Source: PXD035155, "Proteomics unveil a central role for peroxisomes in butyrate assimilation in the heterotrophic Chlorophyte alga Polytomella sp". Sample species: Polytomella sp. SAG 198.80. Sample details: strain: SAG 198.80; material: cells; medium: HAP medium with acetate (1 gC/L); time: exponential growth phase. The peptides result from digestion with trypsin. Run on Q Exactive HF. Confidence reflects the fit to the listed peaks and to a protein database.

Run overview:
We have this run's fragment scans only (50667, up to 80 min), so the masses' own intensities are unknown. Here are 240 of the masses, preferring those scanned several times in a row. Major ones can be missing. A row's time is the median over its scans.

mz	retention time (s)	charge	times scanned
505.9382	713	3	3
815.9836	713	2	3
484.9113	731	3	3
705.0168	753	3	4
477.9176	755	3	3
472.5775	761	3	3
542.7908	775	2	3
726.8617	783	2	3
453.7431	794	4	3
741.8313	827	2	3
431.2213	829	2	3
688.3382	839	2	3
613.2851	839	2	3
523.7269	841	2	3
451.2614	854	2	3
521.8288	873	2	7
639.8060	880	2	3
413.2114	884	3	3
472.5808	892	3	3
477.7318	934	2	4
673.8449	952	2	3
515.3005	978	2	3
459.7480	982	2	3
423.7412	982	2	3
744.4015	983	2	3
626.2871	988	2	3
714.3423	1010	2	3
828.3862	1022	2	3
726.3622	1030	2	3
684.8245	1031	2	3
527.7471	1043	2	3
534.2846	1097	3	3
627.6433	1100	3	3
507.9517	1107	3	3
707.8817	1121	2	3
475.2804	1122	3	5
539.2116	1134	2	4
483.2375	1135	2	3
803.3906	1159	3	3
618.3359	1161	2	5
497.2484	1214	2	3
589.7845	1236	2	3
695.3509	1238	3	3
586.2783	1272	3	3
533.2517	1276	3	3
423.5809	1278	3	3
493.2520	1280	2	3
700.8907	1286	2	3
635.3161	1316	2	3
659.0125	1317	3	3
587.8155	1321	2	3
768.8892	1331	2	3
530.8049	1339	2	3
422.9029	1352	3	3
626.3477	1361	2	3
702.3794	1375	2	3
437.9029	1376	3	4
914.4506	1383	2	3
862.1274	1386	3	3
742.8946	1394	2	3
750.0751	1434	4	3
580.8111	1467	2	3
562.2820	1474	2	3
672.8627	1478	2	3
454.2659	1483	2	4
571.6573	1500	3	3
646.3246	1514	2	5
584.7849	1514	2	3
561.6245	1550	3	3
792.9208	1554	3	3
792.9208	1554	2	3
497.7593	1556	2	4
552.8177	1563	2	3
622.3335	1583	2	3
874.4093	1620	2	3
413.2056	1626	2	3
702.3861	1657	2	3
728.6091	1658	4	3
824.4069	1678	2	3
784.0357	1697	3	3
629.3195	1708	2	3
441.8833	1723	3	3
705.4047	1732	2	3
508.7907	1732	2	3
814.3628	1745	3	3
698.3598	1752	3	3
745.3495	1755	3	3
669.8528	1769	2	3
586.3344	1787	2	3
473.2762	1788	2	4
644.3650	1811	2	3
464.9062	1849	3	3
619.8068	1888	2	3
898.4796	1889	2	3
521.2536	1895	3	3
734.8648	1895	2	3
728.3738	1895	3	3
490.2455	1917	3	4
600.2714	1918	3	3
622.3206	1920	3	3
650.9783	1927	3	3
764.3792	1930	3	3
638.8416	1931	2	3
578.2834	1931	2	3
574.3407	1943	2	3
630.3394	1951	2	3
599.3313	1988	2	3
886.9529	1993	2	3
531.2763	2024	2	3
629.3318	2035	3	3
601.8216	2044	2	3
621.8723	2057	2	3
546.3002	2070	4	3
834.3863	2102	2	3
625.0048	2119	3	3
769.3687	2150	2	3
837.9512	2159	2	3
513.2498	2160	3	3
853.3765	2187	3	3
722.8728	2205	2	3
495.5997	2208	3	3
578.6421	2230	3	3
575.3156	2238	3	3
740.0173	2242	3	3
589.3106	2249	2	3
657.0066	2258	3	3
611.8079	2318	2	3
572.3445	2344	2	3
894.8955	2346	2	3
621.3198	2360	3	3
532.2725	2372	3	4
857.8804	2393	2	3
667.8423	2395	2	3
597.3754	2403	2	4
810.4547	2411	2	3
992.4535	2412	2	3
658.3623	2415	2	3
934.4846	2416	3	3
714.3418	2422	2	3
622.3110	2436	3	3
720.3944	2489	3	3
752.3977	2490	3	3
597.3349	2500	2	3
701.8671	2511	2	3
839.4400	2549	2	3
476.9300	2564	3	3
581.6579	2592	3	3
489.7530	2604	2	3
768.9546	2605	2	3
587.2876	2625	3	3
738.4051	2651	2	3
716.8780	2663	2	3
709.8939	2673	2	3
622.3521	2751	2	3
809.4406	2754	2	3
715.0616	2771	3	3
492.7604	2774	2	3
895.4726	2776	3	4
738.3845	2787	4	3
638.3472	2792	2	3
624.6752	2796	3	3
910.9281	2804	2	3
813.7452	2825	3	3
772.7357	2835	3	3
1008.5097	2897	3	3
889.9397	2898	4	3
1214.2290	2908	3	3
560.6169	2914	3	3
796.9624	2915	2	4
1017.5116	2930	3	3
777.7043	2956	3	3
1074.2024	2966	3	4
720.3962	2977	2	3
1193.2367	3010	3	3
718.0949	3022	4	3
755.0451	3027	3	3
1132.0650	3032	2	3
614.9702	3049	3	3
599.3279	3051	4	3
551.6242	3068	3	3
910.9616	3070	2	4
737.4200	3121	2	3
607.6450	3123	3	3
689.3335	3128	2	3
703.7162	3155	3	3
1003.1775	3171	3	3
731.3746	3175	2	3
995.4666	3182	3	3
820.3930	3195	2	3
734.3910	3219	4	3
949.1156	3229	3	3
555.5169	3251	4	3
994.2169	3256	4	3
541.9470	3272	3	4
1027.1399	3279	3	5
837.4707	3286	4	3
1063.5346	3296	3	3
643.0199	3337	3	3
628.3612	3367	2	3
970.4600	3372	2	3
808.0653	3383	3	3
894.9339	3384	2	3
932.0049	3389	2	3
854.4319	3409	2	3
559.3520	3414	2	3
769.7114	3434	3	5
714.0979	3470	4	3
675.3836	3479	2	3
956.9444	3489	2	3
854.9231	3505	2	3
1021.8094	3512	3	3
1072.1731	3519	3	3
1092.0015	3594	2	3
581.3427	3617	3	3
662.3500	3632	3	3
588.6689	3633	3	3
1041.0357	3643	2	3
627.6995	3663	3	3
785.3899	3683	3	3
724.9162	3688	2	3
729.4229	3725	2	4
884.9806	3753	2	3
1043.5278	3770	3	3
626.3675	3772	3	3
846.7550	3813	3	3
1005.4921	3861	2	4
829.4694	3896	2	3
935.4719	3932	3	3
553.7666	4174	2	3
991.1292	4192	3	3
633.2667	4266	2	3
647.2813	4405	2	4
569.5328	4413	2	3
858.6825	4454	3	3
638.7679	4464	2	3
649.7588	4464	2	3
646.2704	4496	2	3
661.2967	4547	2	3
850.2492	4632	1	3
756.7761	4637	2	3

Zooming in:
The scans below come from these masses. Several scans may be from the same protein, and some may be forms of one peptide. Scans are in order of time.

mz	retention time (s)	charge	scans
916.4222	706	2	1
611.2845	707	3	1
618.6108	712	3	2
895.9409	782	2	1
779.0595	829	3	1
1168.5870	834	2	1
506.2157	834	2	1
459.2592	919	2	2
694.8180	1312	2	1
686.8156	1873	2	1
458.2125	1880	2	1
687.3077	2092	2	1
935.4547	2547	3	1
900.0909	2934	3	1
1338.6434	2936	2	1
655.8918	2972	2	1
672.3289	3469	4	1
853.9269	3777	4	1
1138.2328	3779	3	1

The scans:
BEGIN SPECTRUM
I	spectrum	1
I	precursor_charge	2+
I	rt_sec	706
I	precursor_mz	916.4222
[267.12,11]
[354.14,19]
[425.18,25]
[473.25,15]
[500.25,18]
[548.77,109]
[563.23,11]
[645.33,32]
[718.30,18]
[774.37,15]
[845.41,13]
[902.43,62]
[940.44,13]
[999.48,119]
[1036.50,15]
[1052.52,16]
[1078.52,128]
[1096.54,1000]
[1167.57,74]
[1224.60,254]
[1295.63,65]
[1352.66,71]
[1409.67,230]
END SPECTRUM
Putative peptide: MYQGGAGAPPGAETAGPGSR (0.99)
Source protein: Heat shock protein 70 (PPAR00522_LOCUS20718, A0A7S0YS78, Polytomella parva)
Annotation: 267.12 (a2) | 473.25 (y5) | 500.25 (y11 2+) | 548.77 (y12 2+) | 645.33 (y7) | 718.30 (b8-H2O) | 774.37 (y8) | 845.41 (y9) | 902.43 (y10) | 999.48 (y11) | 1078.52 (y12-H2O) | 1096.54 (y12) | 1167.57 (y13) | 1224.60 (y14) | 1295.63 (y15) | 1352.66 (y16) | 1409.67 (y17)

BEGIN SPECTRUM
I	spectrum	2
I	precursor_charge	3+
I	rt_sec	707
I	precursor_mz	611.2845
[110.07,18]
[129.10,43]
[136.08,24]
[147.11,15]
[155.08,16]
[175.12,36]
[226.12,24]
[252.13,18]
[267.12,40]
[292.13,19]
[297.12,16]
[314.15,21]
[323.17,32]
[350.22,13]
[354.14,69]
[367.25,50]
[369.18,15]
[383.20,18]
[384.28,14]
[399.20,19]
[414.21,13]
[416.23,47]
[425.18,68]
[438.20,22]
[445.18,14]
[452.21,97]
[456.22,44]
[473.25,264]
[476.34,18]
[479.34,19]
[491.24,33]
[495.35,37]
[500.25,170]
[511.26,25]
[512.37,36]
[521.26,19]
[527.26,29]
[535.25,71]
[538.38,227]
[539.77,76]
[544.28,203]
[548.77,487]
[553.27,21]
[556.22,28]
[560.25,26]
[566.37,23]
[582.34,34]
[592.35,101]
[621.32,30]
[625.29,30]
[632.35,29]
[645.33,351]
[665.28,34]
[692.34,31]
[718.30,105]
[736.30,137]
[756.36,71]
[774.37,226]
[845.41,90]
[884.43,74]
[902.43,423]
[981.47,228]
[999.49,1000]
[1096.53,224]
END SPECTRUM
Same neutral mass as scan 1, in a different charge state and at about the same time. Shared peaks include that scan's y7, y8, y9, y10, y11, y11 2+, y12 and y12 2+.
Putative peptide: MYQGGAGAPPGAETAGPGSR (0.99)
Source protein: Heat shock protein 70 (PPAR00522_LOCUS20718, A0A7S0YS78, Polytomella parva)
Annotation: 136.08 (imm Y) | 155.08 (internal PG) | 175.12 (y1) | 226.12 (internal GAP) | 252.13 (internal PPG) | 267.12 (a2) | 292.13 (internal YQ) | 314.15 (internal QGGA) | 323.17 (y7 2+) | 399.20 (y4-NH3) | 416.23 (y4) | 452.21 (internal PPGAE) | 456.22 (y5-NH3) | 473.25 (y5) | 491.24 (y11-H2O 2+) | 500.25 (y11 2+) | 527.26 (y6-NH3) | 539.77 (y12-H2O 2+) | 544.28 (y6) | 548.77 (y12 2+) | 645.33 (y7) | 665.28 (b7) | 718.30 (b8-H2O) | 736.30 (b8) | 756.36 (y8-H2O) | 774.37 (y8) | 845.41 (y9) | 884.43 (y10-H2O) | 902.43 (y10) | 981.47 (y11-H2O) | 999.49 (y11) | 1096.53 (y12)

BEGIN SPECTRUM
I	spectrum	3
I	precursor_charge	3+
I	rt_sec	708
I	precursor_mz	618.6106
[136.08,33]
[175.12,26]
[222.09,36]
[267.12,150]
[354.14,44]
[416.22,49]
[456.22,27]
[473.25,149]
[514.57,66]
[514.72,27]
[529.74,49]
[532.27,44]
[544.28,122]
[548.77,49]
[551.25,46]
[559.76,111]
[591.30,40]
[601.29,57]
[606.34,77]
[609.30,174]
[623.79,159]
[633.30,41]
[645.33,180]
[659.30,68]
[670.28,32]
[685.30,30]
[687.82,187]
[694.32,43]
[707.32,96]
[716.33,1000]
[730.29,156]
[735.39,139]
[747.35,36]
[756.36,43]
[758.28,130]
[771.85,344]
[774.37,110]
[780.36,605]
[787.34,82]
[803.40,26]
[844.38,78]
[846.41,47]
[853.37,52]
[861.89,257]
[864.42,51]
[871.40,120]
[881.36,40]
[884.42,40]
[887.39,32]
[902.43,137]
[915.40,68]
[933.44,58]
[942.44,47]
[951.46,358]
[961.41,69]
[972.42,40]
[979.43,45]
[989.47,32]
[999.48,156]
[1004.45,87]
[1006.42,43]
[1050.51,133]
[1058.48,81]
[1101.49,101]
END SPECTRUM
Putative peptide: no confident match

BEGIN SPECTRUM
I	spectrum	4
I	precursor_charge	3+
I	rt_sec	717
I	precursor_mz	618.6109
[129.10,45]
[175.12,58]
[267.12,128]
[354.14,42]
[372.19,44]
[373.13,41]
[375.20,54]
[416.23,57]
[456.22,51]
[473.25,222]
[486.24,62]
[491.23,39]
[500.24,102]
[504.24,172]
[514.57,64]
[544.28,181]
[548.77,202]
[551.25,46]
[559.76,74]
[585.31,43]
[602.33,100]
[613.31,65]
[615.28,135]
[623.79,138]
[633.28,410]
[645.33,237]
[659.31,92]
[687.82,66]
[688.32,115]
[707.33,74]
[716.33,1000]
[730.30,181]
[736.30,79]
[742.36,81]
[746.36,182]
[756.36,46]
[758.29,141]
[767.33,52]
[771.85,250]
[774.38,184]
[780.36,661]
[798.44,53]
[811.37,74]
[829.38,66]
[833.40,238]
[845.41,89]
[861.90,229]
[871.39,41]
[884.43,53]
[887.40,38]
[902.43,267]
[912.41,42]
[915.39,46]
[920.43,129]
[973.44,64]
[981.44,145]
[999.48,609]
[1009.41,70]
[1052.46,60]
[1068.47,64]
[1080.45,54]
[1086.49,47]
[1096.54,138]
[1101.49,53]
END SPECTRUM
Putative peptide: no peptide assigned

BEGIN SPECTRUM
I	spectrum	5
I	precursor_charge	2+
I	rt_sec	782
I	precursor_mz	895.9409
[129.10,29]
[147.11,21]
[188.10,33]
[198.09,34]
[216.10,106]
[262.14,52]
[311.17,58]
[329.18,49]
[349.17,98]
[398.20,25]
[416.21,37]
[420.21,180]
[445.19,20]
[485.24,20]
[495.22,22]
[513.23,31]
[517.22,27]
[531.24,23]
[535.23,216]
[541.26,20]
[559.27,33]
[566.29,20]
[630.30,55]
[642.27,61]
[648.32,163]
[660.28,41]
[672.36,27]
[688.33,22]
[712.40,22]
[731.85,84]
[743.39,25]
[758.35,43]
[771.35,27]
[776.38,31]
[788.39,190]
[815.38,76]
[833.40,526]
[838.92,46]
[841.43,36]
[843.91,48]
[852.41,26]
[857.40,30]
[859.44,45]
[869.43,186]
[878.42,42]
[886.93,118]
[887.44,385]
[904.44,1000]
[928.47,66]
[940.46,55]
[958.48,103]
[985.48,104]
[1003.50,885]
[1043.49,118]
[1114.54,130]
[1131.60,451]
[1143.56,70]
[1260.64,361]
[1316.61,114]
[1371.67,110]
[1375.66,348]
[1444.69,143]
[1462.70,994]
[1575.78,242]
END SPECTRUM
Putative peptide: NTLSDEKVAGQIDASDK (0.99)
Source protein: Heat shock protein 70 (PPAR00522_LOCUS20718, A0A7S0YS78, Polytomella parva)
Annotation: 129.10 (y1-H2O) | 147.11 (y1) | 188.10 (a2) | 198.09 (b2-H2O) | 216.10 (b2) | 262.14 (y2) | 311.17 (b3-H2O) | 329.18 (b3) | 349.17 (y3) | 398.20 (b4-H2O) | 416.21 (b4) | 420.21 (y4) | 445.19 (internal LSDE) | 513.23 (b5-H2O) | 517.22 (y5-H2O) | 531.24 (b5) | 535.23 (y5) | 630.30 (y6-H2O) | 642.27 (b6-H2O) | 648.32 (y6) | 660.28 (b6) | 688.33 (y13 2+) | 731.85 (y14 2+) | 771.35 (b7-NH3) | 776.38 (y7) | 815.38 (y8-H2O) | 833.40 (y8) | 838.92 (y16 2+) | 869.43 (b8-H2O) | 886.93 (p-H2O 2+) | 887.44 (b8) | 904.44 (y9) | 940.46 (b9-H2O) | 958.48 (b9) | 985.48 (y10-H2O) | 1003.50 (y10) | 1131.60 (y11) | 1143.56 (b11) | 1260.64 (y12) | 1371.67 (b13) | 1375.66 (y13) | 1444.69 (y14-H2O) | 1462.70 (y14) | 1575.78 (y15)

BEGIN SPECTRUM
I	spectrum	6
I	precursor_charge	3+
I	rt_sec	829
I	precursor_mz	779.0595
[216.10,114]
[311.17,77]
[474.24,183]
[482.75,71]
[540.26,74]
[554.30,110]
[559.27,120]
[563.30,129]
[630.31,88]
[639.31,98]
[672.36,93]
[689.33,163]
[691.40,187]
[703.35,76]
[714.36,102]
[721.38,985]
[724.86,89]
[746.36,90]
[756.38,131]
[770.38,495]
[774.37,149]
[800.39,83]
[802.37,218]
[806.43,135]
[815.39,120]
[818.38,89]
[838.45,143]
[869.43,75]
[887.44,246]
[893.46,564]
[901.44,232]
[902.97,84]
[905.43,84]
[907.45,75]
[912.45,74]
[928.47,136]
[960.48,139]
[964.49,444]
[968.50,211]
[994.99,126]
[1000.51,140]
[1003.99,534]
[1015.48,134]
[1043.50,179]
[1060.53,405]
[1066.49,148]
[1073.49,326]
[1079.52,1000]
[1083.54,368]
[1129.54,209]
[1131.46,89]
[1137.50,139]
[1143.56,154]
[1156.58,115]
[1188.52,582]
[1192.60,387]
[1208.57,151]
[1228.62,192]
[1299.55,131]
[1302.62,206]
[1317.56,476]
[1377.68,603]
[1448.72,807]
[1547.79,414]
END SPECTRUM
Against scan 5, this peptide measures about 544.29 Da heavier. The peaks in common include that scan's b2, b8 and b11. Shifted by that mass: scan 5's y1 to 691.40 (y6 here), y2 to 806.43 (y7 here), y3 to 893.46 (y8 here), y4 to 964.49 (y9 here), y5 to 1079.52 (y10 here).
Putative peptide: NTLSDEKVAGQIDASDKSTIDK (0.99)
Source protein: Heat shock protein 70 (PPAR00522_LOCUS20718, A0A7S0YS78, Polytomella parva)
Annotation: 216.10 (b2) | 311.17 (b3-H2O) | 474.24 (y9-NH3 2+) | 482.75 (y9 2+) | 540.26 (y10 2+) | 563.30 (y5) | 691.40 (y6) | 724.86 (y14 2+) | 806.43 (y7) | 838.45 (y16 2+) | 869.43 (b8-H2O) | 887.44 (b8) | 893.46 (y8) | 902.97 (y17 2+) | 960.48 (y18 2+) | 964.49 (y9) | 994.99 (y19-H2O 2+) | 1003.99 (y19 2+) | 1060.53 (y20 2+) | 1079.52 (y10) | 1143.56 (b11) | 1192.60 (y11) | 1377.68 (y13) | 1448.72 (y14) | 1547.79 (y15)

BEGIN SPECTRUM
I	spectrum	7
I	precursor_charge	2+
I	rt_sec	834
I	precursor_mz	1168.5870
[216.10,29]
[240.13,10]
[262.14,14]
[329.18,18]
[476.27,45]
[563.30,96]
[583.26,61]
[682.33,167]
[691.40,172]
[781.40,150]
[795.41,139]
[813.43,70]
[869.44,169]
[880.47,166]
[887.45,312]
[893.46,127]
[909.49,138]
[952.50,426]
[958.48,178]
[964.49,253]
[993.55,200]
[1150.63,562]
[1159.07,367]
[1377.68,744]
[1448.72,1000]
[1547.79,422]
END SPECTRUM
Putative peptide: NTLSDEKVAGQIDASDKSTIDK isolated at M+1 (0.99)
Source protein: Heat shock protein 70 (PPAR00522_LOCUS20718, A0A7S0YS78, Polytomella parva)
Annotation: 216.10 (b2) | 262.14 (y2) | 329.18 (b3) | 476.27 (y4) | 563.30 (y5) | 691.40 (y6) | 869.44 (b8-H2O) | 887.45 (b8) | 893.46 (y8) | 958.48 (b9) | 964.49 (y9) | 1159.07 (p-H2O 2+) | 1377.68 (y13) | 1448.72 (y14) | 1547.79 (y15)

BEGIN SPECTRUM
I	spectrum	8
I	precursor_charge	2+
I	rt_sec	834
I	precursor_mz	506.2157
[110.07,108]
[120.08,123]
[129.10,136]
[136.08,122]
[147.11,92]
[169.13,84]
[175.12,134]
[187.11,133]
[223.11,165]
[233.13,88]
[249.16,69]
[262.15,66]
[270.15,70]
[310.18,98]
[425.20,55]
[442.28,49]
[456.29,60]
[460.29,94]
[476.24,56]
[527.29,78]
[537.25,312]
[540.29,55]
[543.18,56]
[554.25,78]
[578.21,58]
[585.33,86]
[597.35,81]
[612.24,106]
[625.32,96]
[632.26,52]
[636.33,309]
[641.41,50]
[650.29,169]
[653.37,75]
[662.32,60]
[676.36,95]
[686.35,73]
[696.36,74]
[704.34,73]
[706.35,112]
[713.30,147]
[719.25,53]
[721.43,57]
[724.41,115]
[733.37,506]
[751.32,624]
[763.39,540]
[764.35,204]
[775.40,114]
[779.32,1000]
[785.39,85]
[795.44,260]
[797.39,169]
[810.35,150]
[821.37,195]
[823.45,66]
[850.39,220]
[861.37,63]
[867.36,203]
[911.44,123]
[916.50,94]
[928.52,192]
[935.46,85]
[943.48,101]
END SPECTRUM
Putative peptide: GSGPTVEEVD plus a sodium ion in place of a proton (+21.982 Da), site not determined (0.90)
Source protein: Heat shock protein 70 (PPAR00522_LOCUS20718, A0A7S0YS78, Polytomella parva)
Annotation: 612.24 (y5) | 632.26 (b7-H2O) | 650.29 (b7) | 713.30 (y6) | 751.32 (a8) | 779.32 (b8) | 810.35 (y7) | 867.36 (y8)

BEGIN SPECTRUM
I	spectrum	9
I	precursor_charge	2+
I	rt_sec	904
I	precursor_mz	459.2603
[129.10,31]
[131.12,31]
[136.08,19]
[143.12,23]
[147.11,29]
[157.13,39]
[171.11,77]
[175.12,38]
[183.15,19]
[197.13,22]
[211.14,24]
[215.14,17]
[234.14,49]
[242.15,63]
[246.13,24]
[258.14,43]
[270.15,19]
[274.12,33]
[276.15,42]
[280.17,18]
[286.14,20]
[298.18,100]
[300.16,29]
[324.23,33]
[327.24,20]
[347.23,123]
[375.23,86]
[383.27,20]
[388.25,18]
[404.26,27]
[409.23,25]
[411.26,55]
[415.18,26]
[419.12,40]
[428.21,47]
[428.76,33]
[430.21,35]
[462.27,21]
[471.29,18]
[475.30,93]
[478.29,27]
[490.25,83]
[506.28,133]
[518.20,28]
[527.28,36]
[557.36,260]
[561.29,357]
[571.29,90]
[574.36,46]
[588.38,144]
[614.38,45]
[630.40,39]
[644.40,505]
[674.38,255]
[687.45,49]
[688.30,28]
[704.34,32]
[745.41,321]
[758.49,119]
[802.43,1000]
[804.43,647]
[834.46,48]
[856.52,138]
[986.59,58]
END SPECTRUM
Putative peptide: IC[Carbamidomethyl]SPIISK (0.99)
Source protein: Heat shock protein 70 (PPAR00522_LOCUS20718, A0A7S0YS78, Polytomella parva)
Annotation: 129.10 (y1-H2O) | 147.11 (y1) | 234.14 (y2) | 246.13 (a2) | 274.12 (b2) | 280.17 (internal SPI-H2O) | 298.18 (internal SPI) | 324.23 (internal PII) | 347.23 (y3) | 411.26 (internal SPII) | 557.36 (y5) | 571.29 (b5) | 644.40 (y6) | 804.43 (y7)
Looks chimeric with: VC[Carbamidomethyl]EEVAVIATKR [z=3] - 175.12 (y1) | 404.26 (y3) | 475.30 (y4) | 588.38 (y5) | 687.45 (y6) | 688.30 (b6) | 758.49 (y7)

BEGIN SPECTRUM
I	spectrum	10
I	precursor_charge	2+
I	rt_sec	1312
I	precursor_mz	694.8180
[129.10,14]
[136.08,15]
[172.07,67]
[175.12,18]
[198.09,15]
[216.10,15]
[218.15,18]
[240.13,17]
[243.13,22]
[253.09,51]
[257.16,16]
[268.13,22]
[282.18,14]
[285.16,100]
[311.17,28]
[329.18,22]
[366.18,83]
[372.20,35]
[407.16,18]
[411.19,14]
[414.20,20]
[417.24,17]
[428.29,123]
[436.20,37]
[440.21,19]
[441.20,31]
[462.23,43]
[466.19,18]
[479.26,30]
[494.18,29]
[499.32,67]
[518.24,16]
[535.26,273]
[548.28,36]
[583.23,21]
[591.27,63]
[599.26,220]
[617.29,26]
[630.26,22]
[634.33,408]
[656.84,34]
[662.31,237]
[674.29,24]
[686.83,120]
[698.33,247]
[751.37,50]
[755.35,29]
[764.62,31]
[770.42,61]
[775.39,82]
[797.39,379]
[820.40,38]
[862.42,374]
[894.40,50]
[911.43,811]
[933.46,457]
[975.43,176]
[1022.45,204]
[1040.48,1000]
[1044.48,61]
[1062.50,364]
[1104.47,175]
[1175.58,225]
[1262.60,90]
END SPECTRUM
Putative peptide: NGLENYVYNM[Oxidation]R (0.99)
Source protein: Heat shock protein 70 (PPAR00522_LOCUS20718, A0A7S0YS78, Polytomella parva)
Annotation: 136.08 (imm Y) | 172.07 (b2) | 175.12 (y1) | 257.16 (a3) | 268.13 (b3-NH3) | 285.16 (b3) | 372.20 (y3-CH4SO) | 414.20 (b4) | 436.20 (y3) | 535.26 (y4-CH4SO) | 599.26 (y4) | 634.33 (y5-CH4SO) | 698.33 (y5) | 797.39 (y6-CH4SO) | 911.43 (y7-CH4SO) | 975.43 (y7) | 1040.48 (y8-CH4SO) | 1104.47 (y8)

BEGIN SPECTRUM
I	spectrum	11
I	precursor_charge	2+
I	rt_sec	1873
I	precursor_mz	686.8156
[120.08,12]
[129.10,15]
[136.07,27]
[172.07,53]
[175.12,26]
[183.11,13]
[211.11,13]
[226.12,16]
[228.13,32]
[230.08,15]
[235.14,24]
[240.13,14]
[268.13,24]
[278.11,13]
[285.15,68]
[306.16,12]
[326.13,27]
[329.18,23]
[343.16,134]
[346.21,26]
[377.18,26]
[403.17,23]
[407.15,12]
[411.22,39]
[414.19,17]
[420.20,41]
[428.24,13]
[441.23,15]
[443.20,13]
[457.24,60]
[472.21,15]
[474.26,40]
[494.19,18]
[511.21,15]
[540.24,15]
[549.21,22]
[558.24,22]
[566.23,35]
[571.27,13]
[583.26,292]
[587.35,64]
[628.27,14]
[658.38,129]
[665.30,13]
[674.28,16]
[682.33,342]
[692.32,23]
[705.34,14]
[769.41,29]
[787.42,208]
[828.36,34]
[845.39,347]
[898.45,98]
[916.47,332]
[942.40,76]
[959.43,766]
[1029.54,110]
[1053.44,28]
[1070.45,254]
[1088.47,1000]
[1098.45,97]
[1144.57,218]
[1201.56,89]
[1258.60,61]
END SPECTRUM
Against scan 10, this peptide measures about 16.00 Da lighter. The peaks in common include scan 10's b2, b3, b4 and y1. Moved by the same mass: scan 10's y3 to 420.20, y4 to 583.26, y5 to 682.33, y7 to 959.43, y8 to 1088.47.
Putative peptide: NGLENYVYNMR (0.99)
Source protein: Heat shock protein 70 (PPAR00522_LOCUS20718, A0A7S0YS78, Polytomella parva)
Annotation: 136.07 (imm Y) | 172.07 (b2) | 175.12 (y1) | 268.13 (b3-NH3) | 278.11 (internal NY) | 285.15 (b3) | 306.16 (y2) | 377.18 (internal NYV) | 403.17 (y3-NH3) | 407.15 (internal ENY) | 414.19 (b4) | 420.20 (y3) | 511.21 (b5-NH3) | 540.24 (internal NYVY) | 566.23 (y4-NH3) | 583.26 (y4) | 665.30 (y5-NH3) | 682.33 (y5) | 828.36 (y6-NH3) | 845.39 (y6) | 959.43 (y7) | 1088.47 (y8) | 1201.56 (y9)
Looks chimeric with: LNDLEEALQQAK [z=2] - 228.13 (b2) | 343.16 (b3) | 346.21 (y3) | 474.26 (y4) | 587.35 (y5) | 658.38 (y6) | 787.42 (y7) | 898.45 (b8) | 916.47 (y8) | 1029.54 (y9) | 1144.57 (y10)

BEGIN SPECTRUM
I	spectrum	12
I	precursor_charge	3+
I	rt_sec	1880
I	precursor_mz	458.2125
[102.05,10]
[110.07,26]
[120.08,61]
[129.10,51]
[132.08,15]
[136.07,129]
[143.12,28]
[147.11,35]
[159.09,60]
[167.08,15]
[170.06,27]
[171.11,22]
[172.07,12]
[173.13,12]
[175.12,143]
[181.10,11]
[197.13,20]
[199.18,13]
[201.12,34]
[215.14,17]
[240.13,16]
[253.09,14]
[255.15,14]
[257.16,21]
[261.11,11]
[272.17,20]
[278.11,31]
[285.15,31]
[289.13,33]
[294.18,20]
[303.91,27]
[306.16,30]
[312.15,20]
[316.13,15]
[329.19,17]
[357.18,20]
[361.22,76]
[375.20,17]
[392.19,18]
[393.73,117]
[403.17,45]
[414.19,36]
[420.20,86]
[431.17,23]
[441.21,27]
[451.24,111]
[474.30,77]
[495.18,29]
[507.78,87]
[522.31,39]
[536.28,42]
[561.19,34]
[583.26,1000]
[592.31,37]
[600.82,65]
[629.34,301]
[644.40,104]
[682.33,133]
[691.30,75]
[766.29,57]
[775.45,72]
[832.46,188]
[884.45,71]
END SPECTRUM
Same neutral mass as scan 11, in a different charge state and at about the same time. The peaks in common include that scan's b2, b3, b4, y1, y2, y3, y4 and y5.
Putative peptide: NGLENYVYNMR (0.99)
Source protein: Heat shock protein 70 (PPAR00522_LOCUS20718, A0A7S0YS78, Polytomella parva)
Annotation: 102.05 (imm E) | 136.07 (imm Y) | 143.12 (internal GL-CO) | 171.11 (internal GL) | 172.07 (b2) | 175.12 (y1) | 257.16 (a3) | 278.11 (internal NY) | 285.15 (b3) | 289.13 (y2-NH3) | 306.16 (y2) | 403.17 (y3-NH3) | 414.19 (b4) | 420.20 (y3) | 583.26 (y4) | 682.33 (y5) | 691.30 (b6)

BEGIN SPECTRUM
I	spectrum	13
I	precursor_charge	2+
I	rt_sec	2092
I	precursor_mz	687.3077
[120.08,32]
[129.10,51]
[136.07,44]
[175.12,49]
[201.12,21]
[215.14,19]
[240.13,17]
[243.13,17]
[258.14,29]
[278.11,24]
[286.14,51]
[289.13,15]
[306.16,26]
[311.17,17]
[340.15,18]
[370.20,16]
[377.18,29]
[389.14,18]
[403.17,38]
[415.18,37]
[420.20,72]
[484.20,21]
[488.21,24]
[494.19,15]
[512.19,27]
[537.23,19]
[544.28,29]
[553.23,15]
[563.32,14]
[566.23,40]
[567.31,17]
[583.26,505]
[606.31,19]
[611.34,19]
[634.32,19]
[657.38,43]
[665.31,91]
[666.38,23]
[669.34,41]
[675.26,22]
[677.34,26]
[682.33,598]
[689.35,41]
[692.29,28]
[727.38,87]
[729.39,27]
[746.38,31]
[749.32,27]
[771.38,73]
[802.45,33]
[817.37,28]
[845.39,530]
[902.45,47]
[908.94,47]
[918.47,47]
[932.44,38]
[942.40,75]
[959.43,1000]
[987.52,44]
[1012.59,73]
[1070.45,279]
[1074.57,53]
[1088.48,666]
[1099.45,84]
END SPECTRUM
Relative to scan 11, this peptide measures about 0.98 Da heavier. The peaks in common include that scan's y1, y2, y3, y4, y5, y6, y7 and y8. Moved by the same mass: that scan's b3 to 286.14, b4 to 415.18.
Putative peptide: N[Deamidated]GLENYVYNMR (0.98)
Source protein: Heat shock protein 70 (PPAR00522_LOCUS20718, A0A7S0YS78, Polytomella parva)
Annotation: 136.07 (imm Y) | 175.12 (y1) | 215.14 (internal LE-CO) | 243.13 (internal LE) | 258.14 (a3) | 278.11 (internal NY) | 286.14 (b3) | 289.13 (y2-NH3) | 306.16 (y2) | 377.18 (internal NYV) | 403.17 (y3-NH3) | 415.18 (b4) | 420.20 (y3) | 512.19 (b5-NH3) | 566.23 (y4-NH3) | 583.26 (y4) | 665.31 (y5-NH3) | 675.26 (b6-NH3) | 682.33 (y5) | 692.29 (b6) | 845.39 (y6) | 942.40 (y7-NH3) | 959.43 (y7) | 1088.48 (y8)

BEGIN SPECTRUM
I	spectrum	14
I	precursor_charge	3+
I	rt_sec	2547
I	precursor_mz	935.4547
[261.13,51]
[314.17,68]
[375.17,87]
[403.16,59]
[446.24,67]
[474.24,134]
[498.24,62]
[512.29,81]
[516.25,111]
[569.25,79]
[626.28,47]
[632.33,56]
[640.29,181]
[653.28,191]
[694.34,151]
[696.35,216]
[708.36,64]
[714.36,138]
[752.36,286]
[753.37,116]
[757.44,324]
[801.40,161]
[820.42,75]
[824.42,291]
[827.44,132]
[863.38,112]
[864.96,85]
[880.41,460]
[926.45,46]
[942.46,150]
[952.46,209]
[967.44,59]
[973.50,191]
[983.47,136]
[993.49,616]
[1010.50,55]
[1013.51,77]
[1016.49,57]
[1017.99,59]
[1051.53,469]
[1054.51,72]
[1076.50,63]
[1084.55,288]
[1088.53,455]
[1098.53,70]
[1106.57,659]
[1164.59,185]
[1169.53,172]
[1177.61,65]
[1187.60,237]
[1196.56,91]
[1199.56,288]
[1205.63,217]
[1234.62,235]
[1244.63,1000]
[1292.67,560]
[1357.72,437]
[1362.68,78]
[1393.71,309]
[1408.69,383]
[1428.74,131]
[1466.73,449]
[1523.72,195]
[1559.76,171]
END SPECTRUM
Putative peptide: KEQVFSTYADNQTSVLIQVYEGER (0.99)
Source protein: Heat shock protein 70 (PPAR00522_LOCUS20718, A0A7S0YS78, Polytomella parva)
Annotation: 632.33 (b5) | 653.28 (y5) | 752.36 (y6) | 820.42 (b7) | 863.38 (y7-NH3) | 880.41 (y7) | 983.47 (b8) | 993.49 (y8) | 1017.99 (b18-H2O 2+) | 1054.51 (b9) | 1106.57 (y9) | 1169.53 (b10) | 1205.63 (y10) | 1292.67 (y11) | 1393.71 (y12)

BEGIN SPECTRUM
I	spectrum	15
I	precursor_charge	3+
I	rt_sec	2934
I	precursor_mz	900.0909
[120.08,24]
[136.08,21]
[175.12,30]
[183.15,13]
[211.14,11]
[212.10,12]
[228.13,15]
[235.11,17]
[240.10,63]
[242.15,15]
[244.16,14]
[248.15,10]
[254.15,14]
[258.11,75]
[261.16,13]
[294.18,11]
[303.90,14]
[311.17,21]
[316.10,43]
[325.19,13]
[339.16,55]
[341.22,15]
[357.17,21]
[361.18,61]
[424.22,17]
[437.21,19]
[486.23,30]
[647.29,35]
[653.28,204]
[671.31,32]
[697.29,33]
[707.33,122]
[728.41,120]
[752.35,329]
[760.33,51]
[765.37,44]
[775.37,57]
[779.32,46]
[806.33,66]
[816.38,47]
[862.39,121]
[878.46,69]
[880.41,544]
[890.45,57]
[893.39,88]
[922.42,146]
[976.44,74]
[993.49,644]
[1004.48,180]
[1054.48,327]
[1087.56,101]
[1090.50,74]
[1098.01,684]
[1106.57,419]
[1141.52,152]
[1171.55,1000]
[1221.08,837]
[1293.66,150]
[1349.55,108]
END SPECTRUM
Putative peptide: EQVFSTYADNQTSVLIQVYEGER plus a sodium ion in place of a proton (+21.982 Da), site not determined (0.40) or none of these (0.60)
Source protein: Heat shock protein 70 (PPAR00522_LOCUS20718, A0A7S0YS78, Polytomella parva), if the peptide is right
Annotation: 120.08 (imm F) | 136.08 (imm Y) | 175.12 (y1) | 228.13 (internal QV) | 235.11 (internal FS) | 240.10 (b2-H2O) | 242.15 (internal IQ) | 258.11 (b2) | 339.16 (b3-H2O) | 341.22 (internal IQV) | 357.17 (b3) | 361.18 (y3) | 486.23 (b4-H2O) | 653.28 (y5) | 752.35 (y6) | 862.39 (y7-H2O) | 880.41 (y7) | 993.49 (y8) | 1098.01 (y19 2+) | 1106.57 (y9) | 1171.55 (y20 2+) | 1221.08 (y21 2+)

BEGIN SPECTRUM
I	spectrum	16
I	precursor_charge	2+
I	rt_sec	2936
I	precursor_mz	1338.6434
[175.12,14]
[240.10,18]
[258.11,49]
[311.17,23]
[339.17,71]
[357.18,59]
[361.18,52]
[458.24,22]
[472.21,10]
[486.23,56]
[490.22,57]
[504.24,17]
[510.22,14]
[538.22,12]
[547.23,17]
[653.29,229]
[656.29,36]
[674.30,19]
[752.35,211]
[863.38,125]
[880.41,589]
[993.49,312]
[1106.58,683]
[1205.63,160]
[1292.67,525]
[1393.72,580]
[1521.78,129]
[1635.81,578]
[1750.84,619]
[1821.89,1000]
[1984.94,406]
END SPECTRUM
Compared with scan 14, this peptide measures about 128.07 Da lighter. Recurring here: that scan's y5, y6, y7, y8, y9, y10, y11 and y12.
Putative peptide: EQVFSTYADNQTSVLIQVYEGER (0.99)
Source protein: Heat shock protein 70 (PPAR00522_LOCUS20718, A0A7S0YS78, Polytomella parva)
Annotation: 175.12 (y1) | 240.10 (b2-H2O) | 258.11 (b2) | 339.17 (b3-H2O) | 357.18 (b3) | 361.18 (y3) | 472.21 (y4-H2O) | 486.23 (b4-H2O) | 490.22 (y4) | 504.24 (b4) | 653.29 (y5) | 674.30 (b6-H2O) | 752.35 (y6) | 863.38 (y7-NH3) | 880.41 (y7) | 993.49 (y8) | 1106.58 (y9) | 1205.63 (y10) | 1292.67 (y11) | 1393.72 (y12) | 1521.78 (y13) | 1635.81 (y14) | 1750.84 (y15) | 1821.89 (y16) | 1984.94 (y17)

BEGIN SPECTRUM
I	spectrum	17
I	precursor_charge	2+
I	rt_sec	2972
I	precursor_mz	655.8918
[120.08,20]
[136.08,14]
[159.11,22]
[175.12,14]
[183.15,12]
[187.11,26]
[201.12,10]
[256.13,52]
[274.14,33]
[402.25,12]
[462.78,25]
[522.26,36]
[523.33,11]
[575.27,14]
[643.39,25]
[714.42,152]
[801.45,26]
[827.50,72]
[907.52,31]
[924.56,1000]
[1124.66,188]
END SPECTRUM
Putative peptide: SVSLPLAQILNR (0.99)
Source protein: Endoplasmic reticulum transmembrane protein (PPAR00522_LOCUS20435, A0A7S0YPA9, Polytomella parva)
Annotation: 159.11 (a2) | 175.12 (y1) | 187.11 (b2) | 201.12 (internal SL) | 256.13 (b3-H2O) | 274.14 (b3) | 402.25 (y3) | 462.78 (y8 2+) | 643.39 (y5) | 714.42 (y6) | 827.50 (y7) | 924.56 (y8)

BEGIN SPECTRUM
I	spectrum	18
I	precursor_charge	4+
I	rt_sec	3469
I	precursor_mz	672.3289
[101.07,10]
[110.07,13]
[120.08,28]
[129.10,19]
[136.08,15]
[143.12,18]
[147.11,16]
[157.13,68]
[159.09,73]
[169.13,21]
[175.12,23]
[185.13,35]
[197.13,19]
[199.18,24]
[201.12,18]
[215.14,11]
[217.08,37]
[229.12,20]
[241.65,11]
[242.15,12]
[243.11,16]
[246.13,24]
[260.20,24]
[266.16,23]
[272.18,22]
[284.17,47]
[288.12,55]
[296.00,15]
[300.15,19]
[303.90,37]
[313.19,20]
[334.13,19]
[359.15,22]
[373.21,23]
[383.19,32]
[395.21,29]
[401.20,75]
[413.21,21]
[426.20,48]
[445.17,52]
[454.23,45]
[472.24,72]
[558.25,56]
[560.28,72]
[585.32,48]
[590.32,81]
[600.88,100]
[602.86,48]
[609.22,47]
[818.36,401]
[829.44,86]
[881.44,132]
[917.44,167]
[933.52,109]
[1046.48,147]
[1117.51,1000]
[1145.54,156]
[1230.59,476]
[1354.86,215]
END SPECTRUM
Putative peptide: ALTDAIQWLDSNQLAEVEEFEHK (0.99)
Source protein: Heat shock protein 70 (PPAR00522_LOCUS20718, A0A7S0YS78, Polytomella parva)
Annotation: 101.07 (imm Q) | 110.07 (imm H) | 120.08 (imm F) | 129.10 (y1-H2O) | 147.11 (y1) | 157.13 (a2) | 159.09 (imm W) | 185.13 (b2) | 197.13 (internal LT-H2O) | 201.12 (internal LD-CO) | 215.14 (internal LT) | 217.08 (internal TD) | 229.12 (internal LD) | 242.15 (internal IQ) | 243.11 (internal NQ) | 266.16 (y2-H2O) | 284.17 (y2) | 288.12 (internal TDA) | 300.15 (internal DAI) | 313.19 (internal AIQ) | 373.21 (a4) | 383.19 (b4-H2O) | 401.20 (b4) | 413.21 (y3) | 454.23 (b5-H2O) | 472.24 (b5) | 560.28 (y4) | 585.32 (b6) | 818.36 (y6) | 1046.48 (y8) | 1117.51 (y9) | 1230.59 (y10)

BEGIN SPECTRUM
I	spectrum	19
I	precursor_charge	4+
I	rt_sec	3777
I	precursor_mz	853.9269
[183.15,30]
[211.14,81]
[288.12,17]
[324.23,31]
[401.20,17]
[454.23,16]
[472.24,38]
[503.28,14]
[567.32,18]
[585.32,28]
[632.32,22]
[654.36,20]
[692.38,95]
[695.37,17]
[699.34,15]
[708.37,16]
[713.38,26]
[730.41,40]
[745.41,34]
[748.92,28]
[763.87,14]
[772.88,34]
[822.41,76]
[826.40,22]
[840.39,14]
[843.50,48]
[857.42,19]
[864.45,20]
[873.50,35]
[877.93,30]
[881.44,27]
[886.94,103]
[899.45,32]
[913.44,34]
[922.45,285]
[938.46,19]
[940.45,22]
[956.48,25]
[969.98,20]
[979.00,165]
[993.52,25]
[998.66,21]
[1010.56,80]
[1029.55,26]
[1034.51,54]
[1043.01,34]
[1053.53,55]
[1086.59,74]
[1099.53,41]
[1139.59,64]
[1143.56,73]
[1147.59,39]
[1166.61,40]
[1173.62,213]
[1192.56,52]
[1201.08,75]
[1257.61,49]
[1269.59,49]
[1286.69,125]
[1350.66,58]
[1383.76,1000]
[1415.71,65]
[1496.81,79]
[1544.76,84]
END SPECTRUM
Against scan 18, the neutral mass is about 726.39 Da heavier. Recurring here: scan 18's b4, b5 and b6. Moved by the same mass: scan 18's y1 to 873.50 (y7 here), y2 to 1010.56 (y8 here), y3 to 1139.59 (y9 here), y4 to 1286.69 (y10 here), y6 to 1544.76 (y12 here).
Putative peptide: ALTDAIQWLDSNQLAEVEEFEHKLEEVQK (0.99)
Source protein: Heat shock protein 70 (PPAR00522_LOCUS20718, A0A7S0YS78, Polytomella parva)
Annotation: 288.12 (internal TDA) | 401.20 (b4) | 454.23 (b5-H2O) | 472.24 (b5) | 503.28 (y4) | 567.32 (b6-H2O) | 585.32 (b6) | 632.32 (y5) | 695.37 (b7-H2O) | 708.37 (y11 2+) | 713.38 (b7) | 745.41 (y6) | 763.87 (y12-H2O 2+) | 772.88 (y12 2+) | 822.41 (y13 2+) | 873.50 (y7) | 877.93 (y14-H2O 2+) | 881.44 (b8-H2O) | 886.94 (y14 2+) | 899.45 (b8) | 913.44 (y15-H2O 2+) | 922.45 (y15 2+) | 969.98 (y16-H2O 2+) | 979.00 (y16 2+) | 993.52 (y8-NH3) | 1010.56 (y8) | 1034.51 (y17-NH3 2+) | 1043.01 (y17 2+) | 1139.59 (y9) | 1143.56 (y19 2+) | 1192.56 (y20-NH3 2+) | 1201.08 (y20 2+) | 1257.61 (y21 2+) | 1286.69 (y10) | 1350.66 (y22 2+) | 1415.71 (y11) | 1544.76 (y12)

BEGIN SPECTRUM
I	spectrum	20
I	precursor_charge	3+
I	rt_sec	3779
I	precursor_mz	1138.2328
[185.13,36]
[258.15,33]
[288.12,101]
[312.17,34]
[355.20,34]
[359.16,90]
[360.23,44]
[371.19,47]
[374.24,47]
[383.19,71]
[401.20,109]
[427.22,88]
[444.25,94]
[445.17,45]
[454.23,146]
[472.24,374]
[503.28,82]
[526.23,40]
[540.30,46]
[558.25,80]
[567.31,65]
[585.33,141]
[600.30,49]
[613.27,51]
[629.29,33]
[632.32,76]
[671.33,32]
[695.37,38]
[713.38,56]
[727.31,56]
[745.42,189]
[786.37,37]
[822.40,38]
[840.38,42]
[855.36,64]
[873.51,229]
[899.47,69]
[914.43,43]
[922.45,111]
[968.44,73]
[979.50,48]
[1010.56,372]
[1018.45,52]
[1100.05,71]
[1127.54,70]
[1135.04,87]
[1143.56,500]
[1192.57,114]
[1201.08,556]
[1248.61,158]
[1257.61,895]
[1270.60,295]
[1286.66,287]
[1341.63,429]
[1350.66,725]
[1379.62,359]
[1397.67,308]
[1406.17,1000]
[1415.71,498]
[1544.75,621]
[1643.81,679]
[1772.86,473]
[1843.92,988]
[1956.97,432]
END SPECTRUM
Same neutral mass as scan 19, at another charge and at about the same time. Recurring here: scan 19's y11, y12, y13 2+, y15 2+, y19 2+, y20 2+, y21 2+ and y22 2+.
Putative peptide: ALTDAIQWLDSNQLAEVEEFEHKLEEVQK (0.99)
Source protein: Heat shock protein 70 (PPAR00522_LOCUS20718, A0A7S0YS78, Polytomella parva)
Annotation: 185.13 (b2) | 258.15 (y2-NH3) | 288.12 (internal TDA) | 374.24 (y3) | 383.19 (b4-H2O) | 401.20 (b4) | 444.25 (a5) | 445.17 (internal DSNQ) | 454.23 (b5-H2O) | 472.24 (b5) | 503.28 (y4) | 567.31 (b6-H2O) | 585.33 (b6) | 632.32 (y5) | 695.37 (b7-H2O) | 713.38 (b7) | 745.42 (y6) | 822.40 (y13 2+) | 873.51 (y7) | 899.47 (b8) | 922.45 (y15 2+) | 1010.56 (y8) | 1100.05 (y18 2+) | 1135.04 (y19-NH3 2+) | 1143.56 (y19 2+) | 1192.57 (y20-NH3 2+) | 1201.08 (y20 2+) | 1248.61 (y21-H2O 2+) | 1257.61 (y21 2+) | 1270.60 (b22 2+) | 1286.66 (y10) | 1341.63 (y22-H2O 2+) | 1350.66 (y22 2+) | 1406.17 (y23-NH3 2+) | 1415.71 (y11) | 1544.75 (y12) | 1643.81 (y13) | 1772.86 (y14) | 1843.92 (y15) | 1956.97 (y16)

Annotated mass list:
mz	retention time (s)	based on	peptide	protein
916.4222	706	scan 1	MYQGGAGAPPGAETAGPGSR	Heat shock protein 70 (A0A7S0YS78)
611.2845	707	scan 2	MYQGGAGAPPGAETAGPGSR	Heat shock protein 70 (A0A7S0YS78)
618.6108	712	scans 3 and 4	unlabelled	-
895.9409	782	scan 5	NTLSDEKVAGQIDASDK	Heat shock protein 70 (A0A7S0YS78)
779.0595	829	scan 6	NTLSDEKVAGQIDASDKSTIDK	Heat shock protein 70 (A0A7S0YS78)
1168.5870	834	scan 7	NTLSDEKVAGQIDASDKSTIDK isolated at M+1	Heat shock protein 70 (A0A7S0YS78)
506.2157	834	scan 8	GSGPTVEEVD and a sodium ion in place of a proton (+21.982 Da), position not fixed by the fragments	Heat shock protein 70 (A0A7S0YS78)
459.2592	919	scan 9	IC[Carbamidomethyl]SPIISK	Heat shock protein 70 (A0A7S0YS78)
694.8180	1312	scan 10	NGLENYVYNM[Oxidation]R	Heat shock protein 70 (A0A7S0YS78)
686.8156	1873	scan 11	NGLENYVYNMR	Heat shock protein 70 (A0A7S0YS78)
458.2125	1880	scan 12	NGLENYVYNMR	Heat shock protein 70 (A0A7S0YS78)
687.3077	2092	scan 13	N[Deamidated]GLENYVYNMR	Heat shock protein 70 (A0A7S0YS78)
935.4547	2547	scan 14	KEQVFSTYADNQTSVLIQVYEGER	Heat shock protein 70 (A0A7S0YS78)
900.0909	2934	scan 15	EQVFSTYADNQTSVLIQVYEGER + a sodium ion in place of a proton (+21.982 Da) (site open) (only a guess)	Heat shock protein 70 (A0A7S0YS78), if the peptide is right
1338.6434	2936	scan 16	EQVFSTYADNQTSVLIQVYEGER	Heat shock protein 70 (A0A7S0YS78)
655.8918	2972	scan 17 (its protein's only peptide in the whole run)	SVSLPLAQILNR	Endoplasmic reticulum transmembrane protein (A0A7S0YPA9) (rests on one peptide)
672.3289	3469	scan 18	ALTDAIQWLDSNQLAEVEEFEHK	Heat shock protein 70 (A0A7S0YS78)
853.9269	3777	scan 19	ALTDAIQWLDSNQLAEVEEFEHKLEEVQK	Heat shock protein 70 (A0A7S0YS78)
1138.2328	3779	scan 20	ALTDAIQWLDSNQLAEVEEFEHKLEEVQK	Heat shock protein 70 (A0A7S0YS78)

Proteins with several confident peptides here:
- Scans 1, 2, 5, 6, 7, 8, 9, 10, 11, 12, 13, 14, 16, 18, 19 and 20: 10 peptides of Heat shock protein 70 (PPAR00522_LOCUS20718, A0A7S0YS78, Polytomella parva). These scans cover residues 430-453 and 546-645 of its 645 residues. Scan 15 may belong here too.